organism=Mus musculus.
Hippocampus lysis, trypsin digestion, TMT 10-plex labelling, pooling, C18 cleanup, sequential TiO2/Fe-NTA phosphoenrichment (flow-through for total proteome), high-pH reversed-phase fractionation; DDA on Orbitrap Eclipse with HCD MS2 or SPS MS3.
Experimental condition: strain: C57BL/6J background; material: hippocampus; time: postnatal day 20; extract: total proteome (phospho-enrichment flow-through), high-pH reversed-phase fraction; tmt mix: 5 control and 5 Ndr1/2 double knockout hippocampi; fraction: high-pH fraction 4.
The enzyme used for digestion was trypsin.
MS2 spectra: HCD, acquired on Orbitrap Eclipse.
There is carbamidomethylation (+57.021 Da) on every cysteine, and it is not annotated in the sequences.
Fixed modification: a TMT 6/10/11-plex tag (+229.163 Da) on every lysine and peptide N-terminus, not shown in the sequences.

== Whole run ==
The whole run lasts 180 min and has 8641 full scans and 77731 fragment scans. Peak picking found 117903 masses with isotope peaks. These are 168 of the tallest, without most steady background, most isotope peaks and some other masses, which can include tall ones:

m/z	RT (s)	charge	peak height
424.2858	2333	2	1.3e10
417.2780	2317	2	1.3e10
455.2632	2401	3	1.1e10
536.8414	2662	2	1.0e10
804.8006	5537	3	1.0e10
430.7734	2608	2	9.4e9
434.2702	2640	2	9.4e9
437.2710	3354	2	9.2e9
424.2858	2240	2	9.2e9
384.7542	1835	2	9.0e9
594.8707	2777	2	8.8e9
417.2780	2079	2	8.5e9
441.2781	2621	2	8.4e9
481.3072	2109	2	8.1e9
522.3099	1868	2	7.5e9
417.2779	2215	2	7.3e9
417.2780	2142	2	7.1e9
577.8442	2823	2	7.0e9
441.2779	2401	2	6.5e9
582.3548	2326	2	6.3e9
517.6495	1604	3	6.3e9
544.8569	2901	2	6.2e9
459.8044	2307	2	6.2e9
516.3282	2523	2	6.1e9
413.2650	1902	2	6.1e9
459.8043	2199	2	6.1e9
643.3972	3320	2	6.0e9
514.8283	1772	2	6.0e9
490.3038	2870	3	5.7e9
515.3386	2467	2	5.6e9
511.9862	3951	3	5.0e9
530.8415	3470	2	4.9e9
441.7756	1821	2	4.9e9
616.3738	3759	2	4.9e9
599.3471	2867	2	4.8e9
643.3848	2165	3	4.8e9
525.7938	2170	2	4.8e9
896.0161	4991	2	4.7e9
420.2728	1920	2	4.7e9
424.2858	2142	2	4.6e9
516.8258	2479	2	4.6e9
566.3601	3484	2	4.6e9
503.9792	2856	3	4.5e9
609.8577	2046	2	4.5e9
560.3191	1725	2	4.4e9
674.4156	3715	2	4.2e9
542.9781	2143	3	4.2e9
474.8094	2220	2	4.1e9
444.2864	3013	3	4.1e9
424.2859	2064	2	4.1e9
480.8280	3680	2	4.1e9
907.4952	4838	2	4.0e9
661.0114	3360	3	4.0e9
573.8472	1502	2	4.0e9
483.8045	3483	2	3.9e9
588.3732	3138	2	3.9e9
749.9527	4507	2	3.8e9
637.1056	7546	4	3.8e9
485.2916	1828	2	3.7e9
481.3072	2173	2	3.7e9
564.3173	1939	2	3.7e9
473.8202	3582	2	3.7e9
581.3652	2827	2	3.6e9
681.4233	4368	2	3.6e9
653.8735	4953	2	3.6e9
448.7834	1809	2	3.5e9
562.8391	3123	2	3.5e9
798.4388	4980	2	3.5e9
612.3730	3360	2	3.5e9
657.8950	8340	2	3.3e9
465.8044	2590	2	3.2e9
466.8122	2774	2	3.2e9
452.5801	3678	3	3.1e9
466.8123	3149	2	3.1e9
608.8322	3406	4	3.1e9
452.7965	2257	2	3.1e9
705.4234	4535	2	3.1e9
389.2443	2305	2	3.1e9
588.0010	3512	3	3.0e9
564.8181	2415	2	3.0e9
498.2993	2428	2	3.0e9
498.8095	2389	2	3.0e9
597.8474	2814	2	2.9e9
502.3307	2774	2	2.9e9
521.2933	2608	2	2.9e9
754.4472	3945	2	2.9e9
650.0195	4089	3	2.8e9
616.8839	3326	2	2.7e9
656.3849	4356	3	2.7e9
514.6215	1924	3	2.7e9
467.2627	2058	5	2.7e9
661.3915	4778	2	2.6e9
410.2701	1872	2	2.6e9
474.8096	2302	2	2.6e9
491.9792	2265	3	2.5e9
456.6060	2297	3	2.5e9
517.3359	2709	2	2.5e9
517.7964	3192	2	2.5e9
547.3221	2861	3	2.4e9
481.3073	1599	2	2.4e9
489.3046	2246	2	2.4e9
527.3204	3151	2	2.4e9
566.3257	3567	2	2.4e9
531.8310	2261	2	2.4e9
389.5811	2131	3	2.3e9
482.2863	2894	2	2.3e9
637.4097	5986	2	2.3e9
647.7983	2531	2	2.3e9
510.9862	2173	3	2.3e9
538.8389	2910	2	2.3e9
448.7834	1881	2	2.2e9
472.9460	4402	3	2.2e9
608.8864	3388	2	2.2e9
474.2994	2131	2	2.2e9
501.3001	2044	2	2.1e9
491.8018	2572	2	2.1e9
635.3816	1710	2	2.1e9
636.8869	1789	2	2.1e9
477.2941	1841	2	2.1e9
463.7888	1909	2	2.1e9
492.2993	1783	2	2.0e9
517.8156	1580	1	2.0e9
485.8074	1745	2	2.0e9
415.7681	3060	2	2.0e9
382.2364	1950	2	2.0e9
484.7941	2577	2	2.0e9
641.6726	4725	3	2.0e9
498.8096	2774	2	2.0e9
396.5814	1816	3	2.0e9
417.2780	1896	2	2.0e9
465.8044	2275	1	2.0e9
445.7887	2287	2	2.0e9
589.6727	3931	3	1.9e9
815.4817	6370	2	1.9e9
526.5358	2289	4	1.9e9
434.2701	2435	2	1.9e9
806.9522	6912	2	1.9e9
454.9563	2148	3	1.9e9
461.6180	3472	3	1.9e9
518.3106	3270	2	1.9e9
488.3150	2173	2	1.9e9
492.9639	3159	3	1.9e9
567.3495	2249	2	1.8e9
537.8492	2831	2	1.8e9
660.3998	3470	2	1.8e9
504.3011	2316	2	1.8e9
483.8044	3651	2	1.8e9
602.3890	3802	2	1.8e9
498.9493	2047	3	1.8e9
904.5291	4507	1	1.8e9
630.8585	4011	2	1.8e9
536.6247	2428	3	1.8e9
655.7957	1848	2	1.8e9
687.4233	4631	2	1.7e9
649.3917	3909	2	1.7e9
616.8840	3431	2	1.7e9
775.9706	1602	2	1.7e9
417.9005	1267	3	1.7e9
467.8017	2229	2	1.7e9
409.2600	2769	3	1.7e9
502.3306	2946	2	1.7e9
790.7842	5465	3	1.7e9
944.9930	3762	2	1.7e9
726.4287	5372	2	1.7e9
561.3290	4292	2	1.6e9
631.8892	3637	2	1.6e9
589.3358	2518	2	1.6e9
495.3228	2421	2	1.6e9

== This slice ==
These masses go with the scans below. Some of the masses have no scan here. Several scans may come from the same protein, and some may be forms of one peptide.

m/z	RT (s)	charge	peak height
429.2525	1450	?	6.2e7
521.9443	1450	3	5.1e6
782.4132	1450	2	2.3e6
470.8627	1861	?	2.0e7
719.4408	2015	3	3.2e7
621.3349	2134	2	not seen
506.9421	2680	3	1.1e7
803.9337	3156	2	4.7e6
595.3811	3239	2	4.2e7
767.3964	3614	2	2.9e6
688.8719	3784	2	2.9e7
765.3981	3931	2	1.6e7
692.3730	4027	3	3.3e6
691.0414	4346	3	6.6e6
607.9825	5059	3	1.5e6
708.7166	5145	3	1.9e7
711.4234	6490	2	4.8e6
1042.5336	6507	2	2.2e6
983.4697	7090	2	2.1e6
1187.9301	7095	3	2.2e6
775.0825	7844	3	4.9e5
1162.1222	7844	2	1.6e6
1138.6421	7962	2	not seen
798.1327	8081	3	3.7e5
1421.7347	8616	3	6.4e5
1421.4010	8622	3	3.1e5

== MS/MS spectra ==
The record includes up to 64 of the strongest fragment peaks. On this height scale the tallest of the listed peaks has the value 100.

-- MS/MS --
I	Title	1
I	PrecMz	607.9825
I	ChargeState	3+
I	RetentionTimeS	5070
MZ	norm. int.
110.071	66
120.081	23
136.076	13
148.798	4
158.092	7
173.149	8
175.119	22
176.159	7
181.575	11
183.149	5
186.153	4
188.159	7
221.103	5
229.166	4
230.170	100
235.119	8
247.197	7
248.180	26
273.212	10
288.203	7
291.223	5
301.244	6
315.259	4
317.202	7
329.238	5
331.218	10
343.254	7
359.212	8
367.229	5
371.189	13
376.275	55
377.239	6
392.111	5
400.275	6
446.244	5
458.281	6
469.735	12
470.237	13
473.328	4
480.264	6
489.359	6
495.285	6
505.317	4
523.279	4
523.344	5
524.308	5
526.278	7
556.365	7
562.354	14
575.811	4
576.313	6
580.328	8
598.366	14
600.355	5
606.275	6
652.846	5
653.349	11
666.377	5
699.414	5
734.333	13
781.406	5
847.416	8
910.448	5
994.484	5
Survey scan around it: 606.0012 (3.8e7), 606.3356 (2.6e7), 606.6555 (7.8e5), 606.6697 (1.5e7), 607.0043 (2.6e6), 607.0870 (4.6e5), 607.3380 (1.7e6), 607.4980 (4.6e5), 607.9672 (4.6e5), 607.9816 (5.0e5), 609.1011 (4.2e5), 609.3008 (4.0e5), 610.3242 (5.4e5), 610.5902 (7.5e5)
Fragment ions: 376.275 is y1, 562.354 is y2, 699.414 is y3, 317.202 is b1, 446.244 is b2, 606.275 is b3, 734.333 is b4, 847.416 is b5, 994.484 is b6, 110.071 is imm(H), 120.081 is imm(F), 230.170 is intact tag
ID: SECQLFEHWK (prob. 99%)

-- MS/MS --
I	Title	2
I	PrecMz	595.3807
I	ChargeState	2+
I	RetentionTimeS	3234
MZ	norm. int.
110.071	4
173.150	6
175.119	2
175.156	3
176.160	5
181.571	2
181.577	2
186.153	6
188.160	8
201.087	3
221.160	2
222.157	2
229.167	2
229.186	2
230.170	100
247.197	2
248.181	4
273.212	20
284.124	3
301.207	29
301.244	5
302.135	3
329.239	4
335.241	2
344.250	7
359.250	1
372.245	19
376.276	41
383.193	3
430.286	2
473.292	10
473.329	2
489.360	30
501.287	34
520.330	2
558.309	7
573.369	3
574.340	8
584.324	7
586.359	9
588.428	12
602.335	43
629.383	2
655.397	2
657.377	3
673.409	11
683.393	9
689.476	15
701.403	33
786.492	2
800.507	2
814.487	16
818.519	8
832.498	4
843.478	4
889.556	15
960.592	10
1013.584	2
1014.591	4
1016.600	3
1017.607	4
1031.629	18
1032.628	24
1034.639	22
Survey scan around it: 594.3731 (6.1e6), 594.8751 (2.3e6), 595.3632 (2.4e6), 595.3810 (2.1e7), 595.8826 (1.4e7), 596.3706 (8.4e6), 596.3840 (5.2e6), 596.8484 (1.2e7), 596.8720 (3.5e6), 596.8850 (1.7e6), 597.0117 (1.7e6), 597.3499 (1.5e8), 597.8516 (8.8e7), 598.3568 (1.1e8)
Fragment ions: 376.276 is y1, 489.360 is y2, 588.428 is y3, 689.476 is y4, 818.519 is y5, 889.556 is y6, 301.207 is b1, 372.245 is b2, 501.287 is b3, 602.335 is b4, 701.403 is b5, 814.487 is b6, 359.250 is y1-NH3, 800.507 is y5-H2O, 584.324 is b4-H2O, 683.393 is b5-H2O, 273.212 is a1, 344.250 is a2, 473.292 is a3, 574.340 is a4, 673.409 is a5, 786.492 is a6, 201.087 is internal AE, 284.124 is internal AET-H2O, 302.135 is internal AET, 230.170 is intact tag
ID: AAETVLK (prob. 99%)

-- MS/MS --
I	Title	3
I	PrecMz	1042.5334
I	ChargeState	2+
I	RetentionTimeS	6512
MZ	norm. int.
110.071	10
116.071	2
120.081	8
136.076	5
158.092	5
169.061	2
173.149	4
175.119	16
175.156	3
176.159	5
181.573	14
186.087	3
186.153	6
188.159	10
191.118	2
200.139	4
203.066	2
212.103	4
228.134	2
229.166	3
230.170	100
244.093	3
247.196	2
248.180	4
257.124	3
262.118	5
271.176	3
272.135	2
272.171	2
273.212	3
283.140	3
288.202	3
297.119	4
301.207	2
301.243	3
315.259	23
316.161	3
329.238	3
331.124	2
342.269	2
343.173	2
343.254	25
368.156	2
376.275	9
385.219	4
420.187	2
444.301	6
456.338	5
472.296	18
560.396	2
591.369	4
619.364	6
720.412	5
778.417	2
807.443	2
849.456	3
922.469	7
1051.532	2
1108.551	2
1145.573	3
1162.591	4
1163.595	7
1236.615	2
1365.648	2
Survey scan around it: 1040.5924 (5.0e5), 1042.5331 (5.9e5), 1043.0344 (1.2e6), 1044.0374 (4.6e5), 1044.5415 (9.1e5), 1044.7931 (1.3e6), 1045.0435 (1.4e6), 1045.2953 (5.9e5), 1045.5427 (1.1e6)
Fragment ions: 175.119 is y1, 288.202 is y2, 778.417 is y7, 849.456 is y8, 1162.591 is y11, 343.254 is b1, 472.296 is b2, 619.364 is b3, 720.412 is b4, 807.443 is b5, 922.469 is b6, 158.092 is y1-NH3, 271.176 is y2-NH3, 385.219 is y3-NH3, 1145.573 is y11-NH3, 315.259 is a1, 444.301 is a2, 591.369 is a3, 257.124 is internal GQA, 331.124 is internal SDQ, 420.187 is internal SAFN, 120.081 is imm(F), 230.170 is intact tag
ID: IEFTSDQGQAASAFNIR (prob. 99%)

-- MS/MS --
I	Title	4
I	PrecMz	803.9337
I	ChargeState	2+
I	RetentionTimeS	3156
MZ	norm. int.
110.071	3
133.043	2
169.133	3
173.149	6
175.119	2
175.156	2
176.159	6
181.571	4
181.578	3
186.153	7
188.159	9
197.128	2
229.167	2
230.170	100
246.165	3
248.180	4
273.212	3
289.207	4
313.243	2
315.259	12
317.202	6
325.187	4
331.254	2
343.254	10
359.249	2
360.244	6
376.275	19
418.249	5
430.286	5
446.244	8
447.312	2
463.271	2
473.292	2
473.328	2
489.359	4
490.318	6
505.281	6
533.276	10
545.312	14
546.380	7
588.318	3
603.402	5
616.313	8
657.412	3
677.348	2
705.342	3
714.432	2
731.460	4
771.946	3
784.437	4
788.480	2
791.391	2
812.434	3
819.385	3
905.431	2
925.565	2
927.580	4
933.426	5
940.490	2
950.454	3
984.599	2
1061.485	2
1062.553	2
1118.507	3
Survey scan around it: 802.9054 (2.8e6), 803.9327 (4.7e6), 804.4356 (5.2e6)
Fragment ions: 376.275 is y1, 489.359 is y2, 546.380 is y3, 788.480 is y5, 1062.553 is y7, 343.254 is b1, 430.286 is b2, 545.312 is b3, 705.342 is b4, 819.385 is b5, 933.426 is b6, 1061.485 is b7, 1118.507 is b8, 359.249 is y1-NH3, 657.412 is y4-NH3, 315.259 is a1, 677.348 is a4, 791.391 is a5, 905.431 is a6, 133.043 is imm(C(cam)), 230.170 is intact tag
ID: LSDCNNQGLK (prob. 99%)

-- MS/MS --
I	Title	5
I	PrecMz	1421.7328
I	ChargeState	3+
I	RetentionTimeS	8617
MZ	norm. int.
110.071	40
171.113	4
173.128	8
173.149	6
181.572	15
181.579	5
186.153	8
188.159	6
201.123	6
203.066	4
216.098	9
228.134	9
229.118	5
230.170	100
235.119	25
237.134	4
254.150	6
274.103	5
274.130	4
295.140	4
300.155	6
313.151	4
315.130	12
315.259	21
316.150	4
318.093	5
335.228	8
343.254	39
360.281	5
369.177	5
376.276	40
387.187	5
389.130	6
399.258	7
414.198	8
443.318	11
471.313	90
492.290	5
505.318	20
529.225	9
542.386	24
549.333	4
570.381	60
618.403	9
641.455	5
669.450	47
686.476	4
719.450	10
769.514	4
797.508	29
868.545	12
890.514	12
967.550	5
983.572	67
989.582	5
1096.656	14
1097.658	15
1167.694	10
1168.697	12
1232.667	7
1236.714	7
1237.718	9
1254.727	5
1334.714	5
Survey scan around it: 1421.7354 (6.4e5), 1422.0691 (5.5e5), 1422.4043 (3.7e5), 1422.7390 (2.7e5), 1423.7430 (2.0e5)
Fragment ions: 376.276 is y1, 505.318 is y2, 618.403 is y3, 719.450 is y4, 890.514 is y6, 989.582 is y7, 1232.667 is y10, 343.254 is b1, 471.313 is b2, 570.381 is b3, 669.450 is b4, 797.508 is b5, 868.545 is b6, 983.572 is b7, 1096.656 is b8, 1167.694 is b9, 1254.727 is b10, 1236.714 is b10-H2O, 315.259 is a1, 443.318 is a2, 542.386 is a3, 641.455 is a4, 769.514 is a5, 171.113 is internal AV, 173.128 is internal SI-CO, 201.123 is internal SI, 203.066 is internal DS, 216.098 is internal TN, 228.134 is internal QV, 229.118 is internal DI, 235.119 is internal HP, 237.134 is internal VH, 274.103 is internal SDA, 295.140 is internal PTN-H2O, 300.155 is internal ADI, 313.151 is internal PTN, 315.130 is internal QAD, 316.150 is internal SID, 318.093 is internal DSD, 387.187 is internal DIAS, 389.130 is internal DSDA, 414.198 is internal VQAD, 529.225 is internal PTNTD, 110.071 is imm(H), 230.170 is intact tag, 1097.658 is b8 isotope, 1168.697 is b9 isotope, 1237.718 is b10-H2O isotope
ID: LQVVQADIASIDSDAVVHPTNTDFYTGGEVGNTLEK isolated at M+1 (prob. 90%)

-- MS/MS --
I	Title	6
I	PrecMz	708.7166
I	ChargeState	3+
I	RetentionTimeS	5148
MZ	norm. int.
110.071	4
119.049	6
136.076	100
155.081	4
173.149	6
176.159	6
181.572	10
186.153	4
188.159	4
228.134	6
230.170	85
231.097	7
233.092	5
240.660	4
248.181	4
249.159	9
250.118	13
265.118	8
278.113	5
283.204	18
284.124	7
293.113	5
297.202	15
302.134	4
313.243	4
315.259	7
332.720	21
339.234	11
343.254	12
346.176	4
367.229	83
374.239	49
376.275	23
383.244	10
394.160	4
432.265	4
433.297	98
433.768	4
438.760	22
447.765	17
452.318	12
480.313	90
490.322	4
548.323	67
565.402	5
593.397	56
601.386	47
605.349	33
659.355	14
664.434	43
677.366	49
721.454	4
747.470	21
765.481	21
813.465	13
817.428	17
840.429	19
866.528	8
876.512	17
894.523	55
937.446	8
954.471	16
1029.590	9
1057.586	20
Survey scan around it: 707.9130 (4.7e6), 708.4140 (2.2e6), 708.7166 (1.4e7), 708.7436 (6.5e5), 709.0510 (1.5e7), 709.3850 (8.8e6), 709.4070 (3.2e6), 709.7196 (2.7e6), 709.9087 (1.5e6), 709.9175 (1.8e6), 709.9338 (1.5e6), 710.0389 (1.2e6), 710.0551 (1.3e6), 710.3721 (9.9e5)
Fragment ions: 376.275 is y1, 433.297 is y2, 548.323 is y3, 677.366 is y4, 840.429 is y5, 954.471 is y6, 367.229 is b1, 480.313 is b2, 240.660 is b2(2+), 593.397 is b3, 297.202 is b3(2+), 664.434 is b4, 332.720 is b4(2+), 765.481 is b5, 383.244 is b5(2+), 894.523 is b6, 447.765 is b6(2+), 1057.586 is b7, 659.355 is y4-H2O, 937.446 is y6-NH3, 747.470 is b5-H2O, 374.239 is b5-H2O(2+), 876.512 is b6-H2O, 438.760 is b6-H2O(2+), 339.234 is a1, 452.318 is a2, 565.402 is a3, 866.528 is a6, 1029.590 is a7, 228.134 is internal LN, 231.097 is internal TE, 250.118 is internal NY-CO, 265.118 is internal EY-CO, 278.113 is internal NY, 284.124 is internal ATE-H2O, 293.113 is internal EY, 302.134 is internal ATE, 394.160 is internal TEY, 110.071 is imm(H), 136.076 is imm(Y), 230.170 is intact tag
ID: HIIATEYLNYEDGK (prob. 99%)

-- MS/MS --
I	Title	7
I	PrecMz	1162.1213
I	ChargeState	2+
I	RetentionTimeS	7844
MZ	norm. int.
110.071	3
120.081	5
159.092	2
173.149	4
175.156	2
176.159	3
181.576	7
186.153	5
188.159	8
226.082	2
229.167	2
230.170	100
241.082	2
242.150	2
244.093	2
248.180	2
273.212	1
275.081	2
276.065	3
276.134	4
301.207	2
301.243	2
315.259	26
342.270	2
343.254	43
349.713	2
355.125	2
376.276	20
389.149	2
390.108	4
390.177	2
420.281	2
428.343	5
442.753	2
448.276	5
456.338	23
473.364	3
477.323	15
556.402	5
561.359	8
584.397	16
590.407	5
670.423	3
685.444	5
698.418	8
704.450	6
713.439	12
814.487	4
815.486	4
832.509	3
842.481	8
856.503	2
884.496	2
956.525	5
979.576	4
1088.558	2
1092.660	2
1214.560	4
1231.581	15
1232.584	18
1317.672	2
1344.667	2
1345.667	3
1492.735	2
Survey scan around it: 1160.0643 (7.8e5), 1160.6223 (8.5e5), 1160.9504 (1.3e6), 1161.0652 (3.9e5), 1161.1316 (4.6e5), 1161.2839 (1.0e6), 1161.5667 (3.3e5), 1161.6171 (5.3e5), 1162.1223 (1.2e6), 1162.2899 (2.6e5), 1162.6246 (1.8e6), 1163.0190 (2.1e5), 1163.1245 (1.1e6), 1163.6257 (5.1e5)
Fragment ions: 376.276 is y1, 477.323 is y2, 590.407 is y3, 704.450 is y4, 832.509 is y5, 979.576 is y6, 1092.660 is y7, 343.254 is b1, 456.338 is b2, 584.397 is b3, 713.439 is b4, 842.481 is b5, 956.525 is b6, 1231.581 is b8, 1344.667 is b9, 815.486 is y5-NH3, 1214.560 is b8-NH3, 315.259 is a1, 428.343 is a2, 556.402 is a3, 685.444 is a4, 814.487 is a5, 226.082 is internal EN-H2O, 242.150 is internal LQ, 244.093 is internal EN, 275.081 is internal NC, 276.065 is internal CD, 276.134 is internal FQ, 389.149 is internal CDI, 390.108 is internal NCD, 390.177 is internal FQN, 120.081 is imm(F), 230.170 is intact tag, 1232.584 is b8 isotope, 1345.667 is b9 isotope
ID: LLQEENCDIFQNLTK (prob. 99%)

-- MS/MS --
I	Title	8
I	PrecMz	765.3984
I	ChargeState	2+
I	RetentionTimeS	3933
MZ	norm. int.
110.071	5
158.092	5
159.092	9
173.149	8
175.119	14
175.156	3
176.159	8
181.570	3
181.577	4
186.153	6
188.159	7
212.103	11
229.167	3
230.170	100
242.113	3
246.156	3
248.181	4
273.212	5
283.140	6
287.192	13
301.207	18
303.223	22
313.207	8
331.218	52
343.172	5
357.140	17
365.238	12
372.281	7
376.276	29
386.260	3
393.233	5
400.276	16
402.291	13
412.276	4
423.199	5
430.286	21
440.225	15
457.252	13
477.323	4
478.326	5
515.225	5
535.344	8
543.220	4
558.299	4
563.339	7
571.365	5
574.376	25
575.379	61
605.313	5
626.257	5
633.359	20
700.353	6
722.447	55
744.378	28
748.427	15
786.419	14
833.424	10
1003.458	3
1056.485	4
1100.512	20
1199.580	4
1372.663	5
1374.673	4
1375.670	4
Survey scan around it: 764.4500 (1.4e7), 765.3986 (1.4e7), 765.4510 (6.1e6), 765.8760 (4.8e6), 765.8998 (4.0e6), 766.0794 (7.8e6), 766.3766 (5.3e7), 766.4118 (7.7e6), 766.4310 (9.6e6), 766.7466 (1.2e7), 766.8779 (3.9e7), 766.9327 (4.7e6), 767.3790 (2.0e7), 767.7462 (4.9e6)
Fragment ions: 175.119 is y1, 246.156 is y2, 457.252 is y4, 558.299 is y5, 744.378 is y6, 1003.458 is y9, 1100.512 is y10, 1199.580 is y11, 331.218 is b1, 430.286 is b2, 786.419 is b6, 158.092 is y1-NH3, 343.172 is y3-NH3, 440.225 is y4-NH3, 412.276 is b2-H2O, 303.223 is a1, 402.291 is a2, 242.113 is internal PGS, 283.140 is internal PNA, 357.140 is internal PGSD, 543.220 is internal PGSDW, 159.092 is imm(W), 230.170 is intact tag
ID: TVPGSDWTPNAR (prob. 99%)

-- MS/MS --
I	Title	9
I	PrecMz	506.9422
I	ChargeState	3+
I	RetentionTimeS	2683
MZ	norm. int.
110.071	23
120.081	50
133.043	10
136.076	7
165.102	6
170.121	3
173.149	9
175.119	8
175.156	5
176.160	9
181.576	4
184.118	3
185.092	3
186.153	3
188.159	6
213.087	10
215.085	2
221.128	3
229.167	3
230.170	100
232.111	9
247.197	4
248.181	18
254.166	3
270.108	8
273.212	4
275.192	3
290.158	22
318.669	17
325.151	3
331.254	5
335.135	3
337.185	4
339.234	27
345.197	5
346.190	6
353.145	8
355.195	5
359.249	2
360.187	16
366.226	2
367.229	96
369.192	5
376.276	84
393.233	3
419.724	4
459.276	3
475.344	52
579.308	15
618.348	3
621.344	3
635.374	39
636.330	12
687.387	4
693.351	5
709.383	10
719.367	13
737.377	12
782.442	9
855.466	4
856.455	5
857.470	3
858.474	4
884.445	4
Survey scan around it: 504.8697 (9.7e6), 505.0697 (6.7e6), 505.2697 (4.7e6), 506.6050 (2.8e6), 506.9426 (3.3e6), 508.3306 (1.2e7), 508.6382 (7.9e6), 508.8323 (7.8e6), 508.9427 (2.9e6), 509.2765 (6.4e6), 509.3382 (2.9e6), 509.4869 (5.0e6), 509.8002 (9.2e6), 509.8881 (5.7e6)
Fragment ions: 376.276 is y1, 475.344 is y2, 635.374 is y3, 782.442 is y4, 367.229 is b1, 184.118 is b1(2+), 579.308 is b3, 290.158 is b3(2+), 636.330 is b4, 318.669 is b4(2+), 737.377 is b5, 369.192 is b5(2+), 884.445 is b6, 359.249 is y1-NH3, 618.348 is y3-NH3, 719.367 is b5-H2O, 360.187 is b5-H2O(2+), 339.234 is a1, 709.383 is a5, 856.455 is a6, 185.092 is internal PD-CO, 213.087 is internal PD, 270.108 is internal PDG, 110.071 is imm(H), 120.081 is imm(F), 133.043 is imm(C(cam)), 230.170 is intact tag
ID: HPDGTFCVK (prob. 99%)

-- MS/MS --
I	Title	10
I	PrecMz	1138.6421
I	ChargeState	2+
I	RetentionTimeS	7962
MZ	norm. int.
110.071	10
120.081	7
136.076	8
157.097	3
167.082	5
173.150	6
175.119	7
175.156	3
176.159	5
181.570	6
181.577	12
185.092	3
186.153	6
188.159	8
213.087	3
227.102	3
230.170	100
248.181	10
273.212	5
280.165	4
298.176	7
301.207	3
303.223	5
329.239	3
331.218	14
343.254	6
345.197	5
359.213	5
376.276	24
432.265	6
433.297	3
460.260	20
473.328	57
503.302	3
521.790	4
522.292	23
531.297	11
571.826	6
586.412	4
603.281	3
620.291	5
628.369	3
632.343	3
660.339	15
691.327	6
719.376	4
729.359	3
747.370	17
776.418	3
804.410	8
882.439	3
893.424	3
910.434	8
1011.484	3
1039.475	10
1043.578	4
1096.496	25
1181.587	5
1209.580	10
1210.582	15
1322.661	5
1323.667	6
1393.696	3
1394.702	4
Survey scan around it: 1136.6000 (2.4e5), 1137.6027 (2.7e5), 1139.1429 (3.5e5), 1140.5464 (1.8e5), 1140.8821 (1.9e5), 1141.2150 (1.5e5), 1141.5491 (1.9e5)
Fragment ions: 376.276 is y1, 473.328 is y2, 586.412 is y3, 331.218 is b1, 460.260 is b2, 531.297 is b3, 660.339 is b4, 747.370 is b5, 910.434 is b6, 1039.475 is b7, 1096.496 is b8, 1209.580 is b9, 1322.661 is b10, 1393.696 is b11, 729.359 is b5-H2O, 303.223 is a1, 432.265 is a2, 503.302 is a3, 632.343 is a4, 719.376 is a5, 882.439 is a6, 1011.484 is a7, 1181.587 is a9, 157.097 is internal PS-CO, 167.082 is internal PS-H2O, 185.092 is internal PS, 280.165 is internal PSL-H2O, 298.176 is internal PSL, 136.076 is imm(Y), 230.170 is intact tag, 1210.582 is b9 isotope, 1323.667 is b10 isotope, 1394.702 is b11 isotope
ID: TEAESYEGLLAPSLIPK (prob. 99%)

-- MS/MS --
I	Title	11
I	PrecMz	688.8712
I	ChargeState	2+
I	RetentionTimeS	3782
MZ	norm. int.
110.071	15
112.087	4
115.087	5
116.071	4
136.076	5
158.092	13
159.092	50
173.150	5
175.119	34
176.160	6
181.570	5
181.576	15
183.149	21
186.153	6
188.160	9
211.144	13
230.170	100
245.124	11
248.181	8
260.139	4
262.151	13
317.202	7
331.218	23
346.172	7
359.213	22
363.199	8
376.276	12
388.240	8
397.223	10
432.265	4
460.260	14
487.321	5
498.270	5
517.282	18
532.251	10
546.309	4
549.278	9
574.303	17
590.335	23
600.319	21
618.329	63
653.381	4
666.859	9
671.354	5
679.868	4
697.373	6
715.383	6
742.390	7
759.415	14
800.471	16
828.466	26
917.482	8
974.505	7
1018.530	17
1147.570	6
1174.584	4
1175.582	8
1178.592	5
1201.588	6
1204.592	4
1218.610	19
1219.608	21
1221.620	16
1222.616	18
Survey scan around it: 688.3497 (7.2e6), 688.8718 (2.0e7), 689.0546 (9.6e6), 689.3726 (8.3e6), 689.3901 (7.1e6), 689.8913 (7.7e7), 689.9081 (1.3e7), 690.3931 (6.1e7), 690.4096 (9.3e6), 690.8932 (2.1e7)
Fragment ions: 175.119 is y1, 262.151 is y2, 363.199 is y3, 549.278 is y4, 759.415 is y6, 917.482 is y8, 1018.530 is y9, 359.213 is b1, 460.260 is b2, 517.282 is b3, 618.329 is b4, 715.383 is b5, 828.466 is b6, 158.092 is y1-NH3, 245.124 is y2-NH3, 346.172 is y3-NH3, 532.251 is y4-NH3, 742.390 is y6-NH3, 600.319 is b4-H2O, 697.373 is b5-H2O, 331.218 is a1, 432.265 is a2, 590.335 is a4, 800.471 is a6, 679.868 is parent-H2O(2+), 183.149 is internal PI-CO, 211.144 is internal PI, 397.223 is internal PIW, 498.270 is internal TPIW, 112.087 is imm(R-NH3), 159.092 is imm(W), 230.170 is intact tag
ID: ETGTPIWTSR (prob. 99%)

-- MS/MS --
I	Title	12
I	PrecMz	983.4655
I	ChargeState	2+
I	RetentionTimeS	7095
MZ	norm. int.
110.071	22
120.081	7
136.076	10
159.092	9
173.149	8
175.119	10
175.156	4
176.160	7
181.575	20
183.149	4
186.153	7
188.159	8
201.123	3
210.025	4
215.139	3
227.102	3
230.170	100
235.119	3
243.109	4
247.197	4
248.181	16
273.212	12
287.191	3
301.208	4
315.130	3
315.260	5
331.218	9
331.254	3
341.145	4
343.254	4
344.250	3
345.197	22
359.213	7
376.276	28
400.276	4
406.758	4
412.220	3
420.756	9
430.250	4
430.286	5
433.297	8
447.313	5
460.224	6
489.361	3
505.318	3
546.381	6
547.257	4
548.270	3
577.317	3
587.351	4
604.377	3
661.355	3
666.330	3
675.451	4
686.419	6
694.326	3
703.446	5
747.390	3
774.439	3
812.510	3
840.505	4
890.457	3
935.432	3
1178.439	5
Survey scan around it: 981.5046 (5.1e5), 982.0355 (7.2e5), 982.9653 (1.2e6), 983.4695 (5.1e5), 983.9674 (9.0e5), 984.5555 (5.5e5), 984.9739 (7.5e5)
Fragment ions: none made
ID: no peptide assigned

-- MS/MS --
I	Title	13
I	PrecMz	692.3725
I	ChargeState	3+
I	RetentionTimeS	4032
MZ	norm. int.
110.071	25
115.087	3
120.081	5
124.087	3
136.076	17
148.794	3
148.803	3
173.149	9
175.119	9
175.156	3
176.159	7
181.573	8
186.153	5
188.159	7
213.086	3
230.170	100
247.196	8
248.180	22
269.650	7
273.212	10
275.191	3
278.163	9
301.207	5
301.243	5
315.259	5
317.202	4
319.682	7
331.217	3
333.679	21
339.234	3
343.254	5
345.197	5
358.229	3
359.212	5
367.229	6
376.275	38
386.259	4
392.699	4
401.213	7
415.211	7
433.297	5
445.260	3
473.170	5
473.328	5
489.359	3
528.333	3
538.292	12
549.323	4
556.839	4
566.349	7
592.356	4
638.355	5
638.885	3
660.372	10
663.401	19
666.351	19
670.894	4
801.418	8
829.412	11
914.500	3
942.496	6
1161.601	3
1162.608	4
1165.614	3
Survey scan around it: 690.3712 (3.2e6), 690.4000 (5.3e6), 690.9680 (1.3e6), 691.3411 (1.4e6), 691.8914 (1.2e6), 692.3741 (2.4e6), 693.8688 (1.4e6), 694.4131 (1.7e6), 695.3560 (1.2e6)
Fragment ions: 376.275 is y1, 566.349 is y2, 663.401 is y3, 367.229 is b1, 538.292 is b3, 269.650 is b3(2+), 666.351 is b4, 333.679 is b4(2+), 829.412 is b5, 415.211 is b5(2+), 942.496 is b6, 549.323 is y2-NH3, 339.234 is a1, 638.355 is a4, 801.418 is a5, 914.500 is a6, 110.071 is imm(H), 136.076 is imm(Y), 230.170 is intact tag
ID: HGNQYIQVNEPW[Trp->Kynurenin]K (prob. 90%)

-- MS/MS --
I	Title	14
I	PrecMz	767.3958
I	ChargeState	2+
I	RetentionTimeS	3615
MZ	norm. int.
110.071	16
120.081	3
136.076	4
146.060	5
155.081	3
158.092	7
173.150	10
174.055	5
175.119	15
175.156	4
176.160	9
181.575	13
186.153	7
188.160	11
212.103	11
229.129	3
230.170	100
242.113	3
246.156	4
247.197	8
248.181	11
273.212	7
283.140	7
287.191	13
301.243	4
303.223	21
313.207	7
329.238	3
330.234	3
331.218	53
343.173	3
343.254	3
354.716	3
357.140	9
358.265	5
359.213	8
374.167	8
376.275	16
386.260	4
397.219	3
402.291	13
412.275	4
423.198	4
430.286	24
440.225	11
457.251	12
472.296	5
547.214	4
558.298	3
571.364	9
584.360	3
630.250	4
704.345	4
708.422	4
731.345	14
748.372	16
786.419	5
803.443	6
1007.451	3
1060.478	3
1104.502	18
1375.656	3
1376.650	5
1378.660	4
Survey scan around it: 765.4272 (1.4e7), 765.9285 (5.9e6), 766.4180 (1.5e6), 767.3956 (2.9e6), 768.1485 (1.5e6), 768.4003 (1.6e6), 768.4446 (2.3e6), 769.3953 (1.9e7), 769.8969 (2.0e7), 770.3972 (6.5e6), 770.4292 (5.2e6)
Relative to scan 8, the neutral mass is about 3.99 Da heavier. Recurring here: scan 8's b1, b2, b6, y1, y2, y4 and y5. Moved by the same mass: that scan's y6 to 748.372, y9 to 1007.451, y10 to 1104.502.
Fragment ions: 175.119 is y1, 246.156 is y2, 457.251 is y4, 558.298 is y5, 748.372 is y6, 1007.451 is y9, 1104.502 is y10, 331.218 is b1, 430.286 is b2, 584.360 is b4, 786.419 is b6, 158.092 is y1-NH3, 229.129 is y2-NH3, 343.173 is y3-NH3, 440.225 is y4-NH3, 731.345 is y6-NH3, 423.198 is y7-H2O(2+), 412.275 is b2-H2O, 303.223 is a1, 402.291 is a2, 242.113 is internal PGS, 283.140 is internal PNA, 357.140 is internal PGSD, 547.214 is internal PGSDW[Trp->Kynurenin], 230.170 is intact tag
ID: TVPGSDW[Trp->Kynurenin]TPNAR (prob. 90%)

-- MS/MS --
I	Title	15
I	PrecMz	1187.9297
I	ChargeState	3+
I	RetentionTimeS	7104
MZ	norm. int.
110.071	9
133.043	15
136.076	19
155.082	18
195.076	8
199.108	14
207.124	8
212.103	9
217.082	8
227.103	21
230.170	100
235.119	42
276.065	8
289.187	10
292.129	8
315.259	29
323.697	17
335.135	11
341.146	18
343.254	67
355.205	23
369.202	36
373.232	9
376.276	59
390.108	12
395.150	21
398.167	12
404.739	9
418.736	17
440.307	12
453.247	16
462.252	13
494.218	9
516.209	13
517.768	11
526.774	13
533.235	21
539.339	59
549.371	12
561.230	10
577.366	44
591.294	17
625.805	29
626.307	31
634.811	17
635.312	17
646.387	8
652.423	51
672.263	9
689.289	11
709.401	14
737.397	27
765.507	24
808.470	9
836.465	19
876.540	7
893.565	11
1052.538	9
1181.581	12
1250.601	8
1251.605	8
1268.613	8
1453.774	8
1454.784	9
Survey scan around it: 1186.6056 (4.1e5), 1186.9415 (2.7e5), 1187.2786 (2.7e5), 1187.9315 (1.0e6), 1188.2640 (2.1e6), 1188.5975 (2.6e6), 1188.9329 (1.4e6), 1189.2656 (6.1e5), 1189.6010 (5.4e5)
Fragment ions: 376.276 is y1, 539.339 is y2, 652.423 is y3, 765.507 is y4, 893.565 is y5, 343.254 is b1, 440.307 is b2, 577.366 is b3, 289.187 is b3(2+), 737.397 is b4, 369.202 is b4(2+), 836.465 is b5, 418.736 is b5(2+), 462.252 is b6(2+), 1052.538 is b7, 526.774 is b7(2+), 1181.581 is b8, 591.294 is b8(2+), 1268.613 is b9, 634.811 is b9(2+), 876.540 is y5-NH3, 453.247 is b6-H2O(2+), 517.768 is b7-H2O(2+), 1250.601 is b9-H2O, 625.805 is b9-H2O(2+), 315.259 is a1, 549.371 is a3, 709.401 is a4, 808.470 is a5, 155.082 is internal PG, 199.108 is internal PE-CO, 207.124 is internal PH-CO, 212.103 is internal NP, 217.082 is internal SE, 227.103 is internal PE, 235.119 is internal PH, 276.065 is internal CD, 292.129 is internal YQ, 335.135 is internal NGY, 341.146 is internal PEN, 390.108 is internal CDN, 395.150 is internal PHC, 398.167 is internal PENG, 494.218 is internal PHCV, 561.230 is internal PENGY, 689.289 is internal PENGYQ, 110.071 is imm(H), 133.043 is imm(C(cam)), 136.076 is imm(Y), 230.170 is intact tag, 626.307 is b9-H2O(2+) isotope, 635.312 is b9(2+) isotope, 1251.605 is b9-H2O isotope
ID: LPHCVSEESLACDNPGLPENGYQILYK (prob. 99%)

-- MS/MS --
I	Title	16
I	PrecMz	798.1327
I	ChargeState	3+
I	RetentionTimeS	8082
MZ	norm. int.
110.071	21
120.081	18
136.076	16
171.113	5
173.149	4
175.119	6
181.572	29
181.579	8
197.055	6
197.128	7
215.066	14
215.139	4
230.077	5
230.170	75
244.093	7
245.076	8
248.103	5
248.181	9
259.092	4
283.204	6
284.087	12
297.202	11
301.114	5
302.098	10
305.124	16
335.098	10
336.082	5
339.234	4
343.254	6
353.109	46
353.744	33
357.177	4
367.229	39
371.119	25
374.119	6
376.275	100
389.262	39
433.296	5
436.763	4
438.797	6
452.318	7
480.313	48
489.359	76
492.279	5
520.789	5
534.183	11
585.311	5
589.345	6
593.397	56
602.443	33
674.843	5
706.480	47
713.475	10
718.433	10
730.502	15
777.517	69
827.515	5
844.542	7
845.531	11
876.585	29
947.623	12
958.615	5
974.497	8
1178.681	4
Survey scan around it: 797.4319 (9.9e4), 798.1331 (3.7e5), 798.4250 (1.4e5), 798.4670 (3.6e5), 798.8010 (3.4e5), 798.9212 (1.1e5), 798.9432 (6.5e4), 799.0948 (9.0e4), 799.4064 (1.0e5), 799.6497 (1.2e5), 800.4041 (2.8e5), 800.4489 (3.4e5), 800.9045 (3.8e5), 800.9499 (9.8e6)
Fragment ions: 376.275 is y1, 489.359 is y2, 602.443 is y3, 730.502 is y4, 845.531 is y5, 958.615 is y6, 367.229 is b1, 480.313 is b2, 593.397 is b3, 297.202 is b3(2+), 706.480 is b4, 353.744 is b4(2+), 777.517 is b5, 389.262 is b5(2+), 876.585 is b6, 438.797 is b6(2+), 947.623 is b7, 713.475 is y4-NH3, 339.234 is a1, 452.318 is a2, 171.113 is internal AV, 230.077 is internal ND, 244.093 is internal N[Deamidated]Q, 245.076 is internal DE, 259.092 is internal EE, 301.114 is internal AND, 357.177 is internal LN[Deamidated]Q, 374.119 is internal DEE, 110.071 is imm(H), 230.170 is intact tag
ID: HILLAVANDEELN[Deamidated]QLLK (prob. 55%); else HILLAVAN[Deamidated]DEELNQLLK (prob. 40%)
Too few site-determining ions to place the modification firmly.

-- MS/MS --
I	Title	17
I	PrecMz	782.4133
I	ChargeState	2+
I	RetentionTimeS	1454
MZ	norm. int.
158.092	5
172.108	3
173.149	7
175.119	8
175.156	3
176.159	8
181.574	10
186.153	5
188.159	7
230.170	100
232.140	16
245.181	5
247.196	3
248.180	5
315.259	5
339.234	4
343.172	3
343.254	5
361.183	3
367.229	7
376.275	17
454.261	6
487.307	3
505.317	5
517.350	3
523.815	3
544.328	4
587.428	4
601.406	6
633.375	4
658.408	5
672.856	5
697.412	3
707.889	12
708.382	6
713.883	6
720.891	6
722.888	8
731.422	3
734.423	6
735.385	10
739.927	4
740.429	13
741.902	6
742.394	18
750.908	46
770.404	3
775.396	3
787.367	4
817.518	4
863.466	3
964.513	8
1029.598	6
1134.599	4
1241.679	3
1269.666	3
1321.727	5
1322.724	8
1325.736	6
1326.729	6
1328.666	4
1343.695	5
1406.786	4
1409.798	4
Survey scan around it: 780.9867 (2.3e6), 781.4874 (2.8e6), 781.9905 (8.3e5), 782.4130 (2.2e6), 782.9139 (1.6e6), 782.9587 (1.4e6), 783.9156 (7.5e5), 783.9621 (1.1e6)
Fragment ions: 376.275 is y1, 367.229 is b1, 454.261 is b2, 731.422 is y5-CH4SO, 339.234 is a1, 230.170 is intact tag
ID: HSVSEM[Oxidation]ASNK (prob. 90%)

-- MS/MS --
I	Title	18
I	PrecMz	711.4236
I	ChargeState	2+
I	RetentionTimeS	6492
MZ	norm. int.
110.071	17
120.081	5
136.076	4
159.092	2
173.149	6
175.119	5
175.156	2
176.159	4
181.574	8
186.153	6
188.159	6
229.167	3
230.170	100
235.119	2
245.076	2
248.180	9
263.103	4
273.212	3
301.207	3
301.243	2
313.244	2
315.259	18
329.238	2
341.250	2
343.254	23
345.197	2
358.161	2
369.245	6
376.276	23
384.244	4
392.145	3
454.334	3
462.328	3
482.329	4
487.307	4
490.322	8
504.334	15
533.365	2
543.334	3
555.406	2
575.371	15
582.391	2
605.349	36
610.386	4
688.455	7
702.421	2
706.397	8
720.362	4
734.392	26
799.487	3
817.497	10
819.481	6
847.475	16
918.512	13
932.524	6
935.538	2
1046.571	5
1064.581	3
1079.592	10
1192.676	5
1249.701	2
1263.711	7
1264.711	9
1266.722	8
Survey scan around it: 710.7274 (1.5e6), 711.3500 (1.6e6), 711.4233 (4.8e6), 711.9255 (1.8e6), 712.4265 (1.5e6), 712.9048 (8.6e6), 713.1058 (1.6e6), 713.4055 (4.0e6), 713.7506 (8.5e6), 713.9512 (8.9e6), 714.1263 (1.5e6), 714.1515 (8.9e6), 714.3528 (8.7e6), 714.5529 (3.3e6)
Fragment ions: 376.276 is y1, 504.334 is y2, 575.371 is y3, 688.455 is y4, 817.497 is y5, 932.524 is y6, 1079.592 is y7, 343.254 is b1, 490.322 is b2, 605.349 is b3, 734.392 is b4, 847.475 is b5, 918.512 is b6, 1046.571 is b7, 487.307 is y2-NH3, 799.487 is y5-H2O, 315.259 is a1, 462.328 is a2, 706.397 is a4, 819.481 is a5, 702.421 is parent-H2O(2+), 245.076 is internal DE, 263.103 is internal FD, 358.161 is internal DEL, 392.145 is internal FDE, 120.081 is imm(F), 230.170 is intact tag
ID: LFDELAQK (prob. 99%)

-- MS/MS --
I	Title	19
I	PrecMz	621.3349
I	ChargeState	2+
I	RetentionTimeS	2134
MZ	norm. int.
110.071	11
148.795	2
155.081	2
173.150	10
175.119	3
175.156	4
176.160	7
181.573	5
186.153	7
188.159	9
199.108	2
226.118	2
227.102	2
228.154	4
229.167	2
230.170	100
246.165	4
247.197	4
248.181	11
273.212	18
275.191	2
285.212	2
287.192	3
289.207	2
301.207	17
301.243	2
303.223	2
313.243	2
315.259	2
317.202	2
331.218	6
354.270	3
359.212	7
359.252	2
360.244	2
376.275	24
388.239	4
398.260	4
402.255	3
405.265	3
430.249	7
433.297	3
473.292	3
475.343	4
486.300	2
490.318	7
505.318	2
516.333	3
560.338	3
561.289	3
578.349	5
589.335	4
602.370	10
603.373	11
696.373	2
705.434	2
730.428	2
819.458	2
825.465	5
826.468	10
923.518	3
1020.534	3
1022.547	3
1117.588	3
Fragment ions: 376.275 is y1, 433.297 is y2, 359.212 is b1, 430.249 is b2, 561.289 is b3, 359.252 is y1-NH3, 516.333 is y3-CH4SO, 819.458 is y6-CH4SO, 331.218 is a1, 402.255 is a2, 589.335 is parent-CH4SO(2+), 230.170 is intact tag
ID: EAMTM[Oxidation]GK (prob. 80%); else EAM[Oxidation]TMGK (prob. 5%)
Too few site-determining ions to place the modification firmly.

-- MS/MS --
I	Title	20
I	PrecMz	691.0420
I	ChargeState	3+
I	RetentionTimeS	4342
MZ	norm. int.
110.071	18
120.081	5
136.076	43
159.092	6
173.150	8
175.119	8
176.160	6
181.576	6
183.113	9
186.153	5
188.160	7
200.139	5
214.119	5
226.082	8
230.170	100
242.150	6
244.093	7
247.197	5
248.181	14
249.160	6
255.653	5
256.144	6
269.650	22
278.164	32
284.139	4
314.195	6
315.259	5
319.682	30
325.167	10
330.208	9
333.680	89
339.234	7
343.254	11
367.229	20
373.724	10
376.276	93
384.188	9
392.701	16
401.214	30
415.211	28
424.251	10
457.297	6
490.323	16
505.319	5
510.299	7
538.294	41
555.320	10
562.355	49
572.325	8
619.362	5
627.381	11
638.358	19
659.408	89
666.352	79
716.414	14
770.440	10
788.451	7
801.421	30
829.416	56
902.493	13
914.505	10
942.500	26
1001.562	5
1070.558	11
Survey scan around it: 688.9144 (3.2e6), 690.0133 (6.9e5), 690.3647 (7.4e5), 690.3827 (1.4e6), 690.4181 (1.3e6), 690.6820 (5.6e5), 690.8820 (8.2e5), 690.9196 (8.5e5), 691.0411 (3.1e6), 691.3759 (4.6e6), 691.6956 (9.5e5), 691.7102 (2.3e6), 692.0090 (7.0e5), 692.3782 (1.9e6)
Against scan 13, the neutral mass is about 3.99 Da lighter. The peaks in common include scan 13's b3, b3(2+), b4, b4(2+), b5, b5(2+), b6 and y1. Shifted by that mass: scan 13's y2 to 562.355, y3 to 659.408.
Fragment ions: 376.276 is y1, 562.355 is y2, 659.408 is y3, 330.208 is y3(2+), 788.451 is y4, 902.493 is y5, 1001.562 is y6, 367.229 is b1, 424.251 is b2, 538.294 is b3, 269.650 is b3(2+), 666.352 is b4, 333.680 is b4(2+), 829.416 is b5, 415.211 is b5(2+), 942.500 is b6, 1070.558 is b7, 770.440 is y4-H2O, 325.167 is b4-NH3(2+), 339.234 is a1, 510.299 is a3, 638.358 is a4, 801.421 is a5, 914.505 is a6, 214.119 is internal VN, 226.082 is internal NE-H2O, 242.150 is internal IQ, 244.093 is internal NE, 256.144 is internal PW-CO, 284.139 is internal PW, 110.071 is imm(H), 136.076 is imm(Y), 159.092 is imm(W), 230.170 is intact tag
ID: HGNQYIQVNEPWK (prob. 99%)

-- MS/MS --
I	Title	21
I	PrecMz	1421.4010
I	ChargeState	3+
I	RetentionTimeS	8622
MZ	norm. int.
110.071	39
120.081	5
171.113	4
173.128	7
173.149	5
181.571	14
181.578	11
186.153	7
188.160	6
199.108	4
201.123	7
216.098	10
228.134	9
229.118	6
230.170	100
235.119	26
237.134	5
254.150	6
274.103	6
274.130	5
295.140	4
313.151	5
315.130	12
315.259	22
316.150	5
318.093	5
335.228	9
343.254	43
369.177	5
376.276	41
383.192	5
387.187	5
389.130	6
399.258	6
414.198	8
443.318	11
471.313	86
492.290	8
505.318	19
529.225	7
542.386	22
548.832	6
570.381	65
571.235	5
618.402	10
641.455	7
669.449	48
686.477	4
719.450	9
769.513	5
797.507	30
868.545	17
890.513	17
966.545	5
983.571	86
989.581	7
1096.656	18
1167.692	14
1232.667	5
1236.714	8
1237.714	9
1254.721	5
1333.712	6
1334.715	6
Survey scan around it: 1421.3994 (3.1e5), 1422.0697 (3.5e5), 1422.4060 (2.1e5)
Fragment ions: 376.276 is y1, 505.318 is y2, 618.402 is y3, 719.450 is y4, 890.513 is y6, 989.581 is y7, 1232.667 is y10, 1333.712 is y11, 343.254 is b1, 471.313 is b2, 570.381 is b3, 669.449 is b4, 797.507 is b5, 868.545 is b6, 983.571 is b7, 1096.656 is b8, 1167.692 is b9, 1254.721 is b10, 966.545 is b7-NH3, 1236.714 is b10-H2O, 315.259 is a1, 443.318 is a2, 542.386 is a3, 641.455 is a4, 769.513 is a5, 171.113 is internal AV, 173.128 is internal SI-CO, 199.108 is internal PT, 201.123 is internal SI, 216.098 is internal TN, 228.134 is internal QV, 229.118 is internal DI, 235.119 is internal HP, 237.134 is internal VH, 274.103 is internal SDA, 295.140 is internal PTN-H2O, 313.151 is internal PTN, 315.130 is internal QAD, 316.150 is internal SID, 318.093 is internal DSD, 387.187 is internal DIAS, 389.130 is internal DSDA, 414.198 is internal VQAD, 529.225 is internal PTNTD, 110.071 is imm(H), 120.081 is imm(F), 230.170 is intact tag, 1237.714 is b10-H2O isotope, 1334.715 is y11 isotope
ID: LQVVQADIASIDSDAVVHPTNTDFYTGGEVGNTLEK (prob. 99%)

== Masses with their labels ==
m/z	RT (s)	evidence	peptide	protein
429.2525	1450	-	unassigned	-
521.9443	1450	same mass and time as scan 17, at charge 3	HSVSEM[Oxidation]ASNK	Pde4d
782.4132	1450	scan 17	HSVSEM[Oxidation]ASNK	Pde4d
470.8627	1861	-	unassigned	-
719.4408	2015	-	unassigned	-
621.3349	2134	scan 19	EAMTM[Oxidation]GK (site uncertain)	Dennd10
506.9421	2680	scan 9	HPDGTFCVK	Rnf157
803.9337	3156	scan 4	LSDCNNQGLK	Rnf157
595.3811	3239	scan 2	AAETVLK	Mars1
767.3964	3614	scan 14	TVPGSDW[Trp->Kynurenin]TPNAR	Mars1
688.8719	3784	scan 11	ETGTPIWTSR	Sez6l
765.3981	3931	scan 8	TVPGSDWTPNAR	Mars1
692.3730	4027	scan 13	HGNQYIQVNEPW[Trp->Kynurenin]K	Mars1
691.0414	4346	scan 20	HGNQYIQVNEPWK	Mars1
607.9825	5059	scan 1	SECQLFEHWK	Abcc8
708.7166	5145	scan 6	HIIATEYLNYEDGK	Mars1
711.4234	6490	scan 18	LFDELAQK	Afg1l
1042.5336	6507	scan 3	IEFTSDQGQAASAFNIR	Sez6l
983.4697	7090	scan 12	unassigned	-
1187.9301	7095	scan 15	LPHCVSEESLACDNPGLPENGYQILYK	Sez6l
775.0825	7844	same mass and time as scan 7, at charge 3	LLQEENCDIFQNLTK	Pde4d
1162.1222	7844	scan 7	LLQEENCDIFQNLTK	Pde4d
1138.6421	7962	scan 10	TEAESYEGLLAPSLIPK	Abcc8
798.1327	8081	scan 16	HILLAVANDEELN[Deamidated]QLLK (site uncertain)	Macroh2a1 (or a close relative)
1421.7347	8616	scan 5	LQVVQADIASIDSDAVVHPTNTDFYTGGEVGNTLEK isolated at M+1	Macroh2a1
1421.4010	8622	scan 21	LQVVQADIASIDSDAVVHPTNTDFYTGGEVGNTLEK	Macroh2a1

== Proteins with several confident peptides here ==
- Scans 1 and 10: 2 peptides of ATP-binding cassette sub-family C member 8 (Abcc8, B2RUS7). These scans cover residues 926-935 and 1327-1343 of its 1588 residues.
- Scans 2, 6, 8, 13, 14 and 20: 4 peptides of Methionine--tRNA ligase, cytoplasmic (Mars1, Q68FL6). These scans cover residues 185-191, 470-481, 582-595 and 716-728 of its 902 residues.
- Scans 3, 11 and 15: 3 peptides of Seizure 6-like protein (Sez6l, Q6P1D5). These scans cover residues 482-498 and 792-828 of its 963 residues.
- Scans 4 and 9: 2 peptides of E3 ubiquitin ligase Rnf157 (Rnf157, Q3TEL6). These scans cover residues 225-233 and 419-428 of its 685 residues.
- Scans 5, 16 and 21: 2 peptides of Core histone macro-H2A.1 (Macroh2a1, Q9QZQ8). These scans cover residues 80-96 and 197-232 of its 369 residues. 1 of the peptides could also come from a close relative.
- Scans 7 and 17: 2 peptides of 3',5'-cyclic-AMP phosphodiesterase 4D (Pde4d, Q01063). These scans cover residues 237-246 and 481-495 of its 747 residues.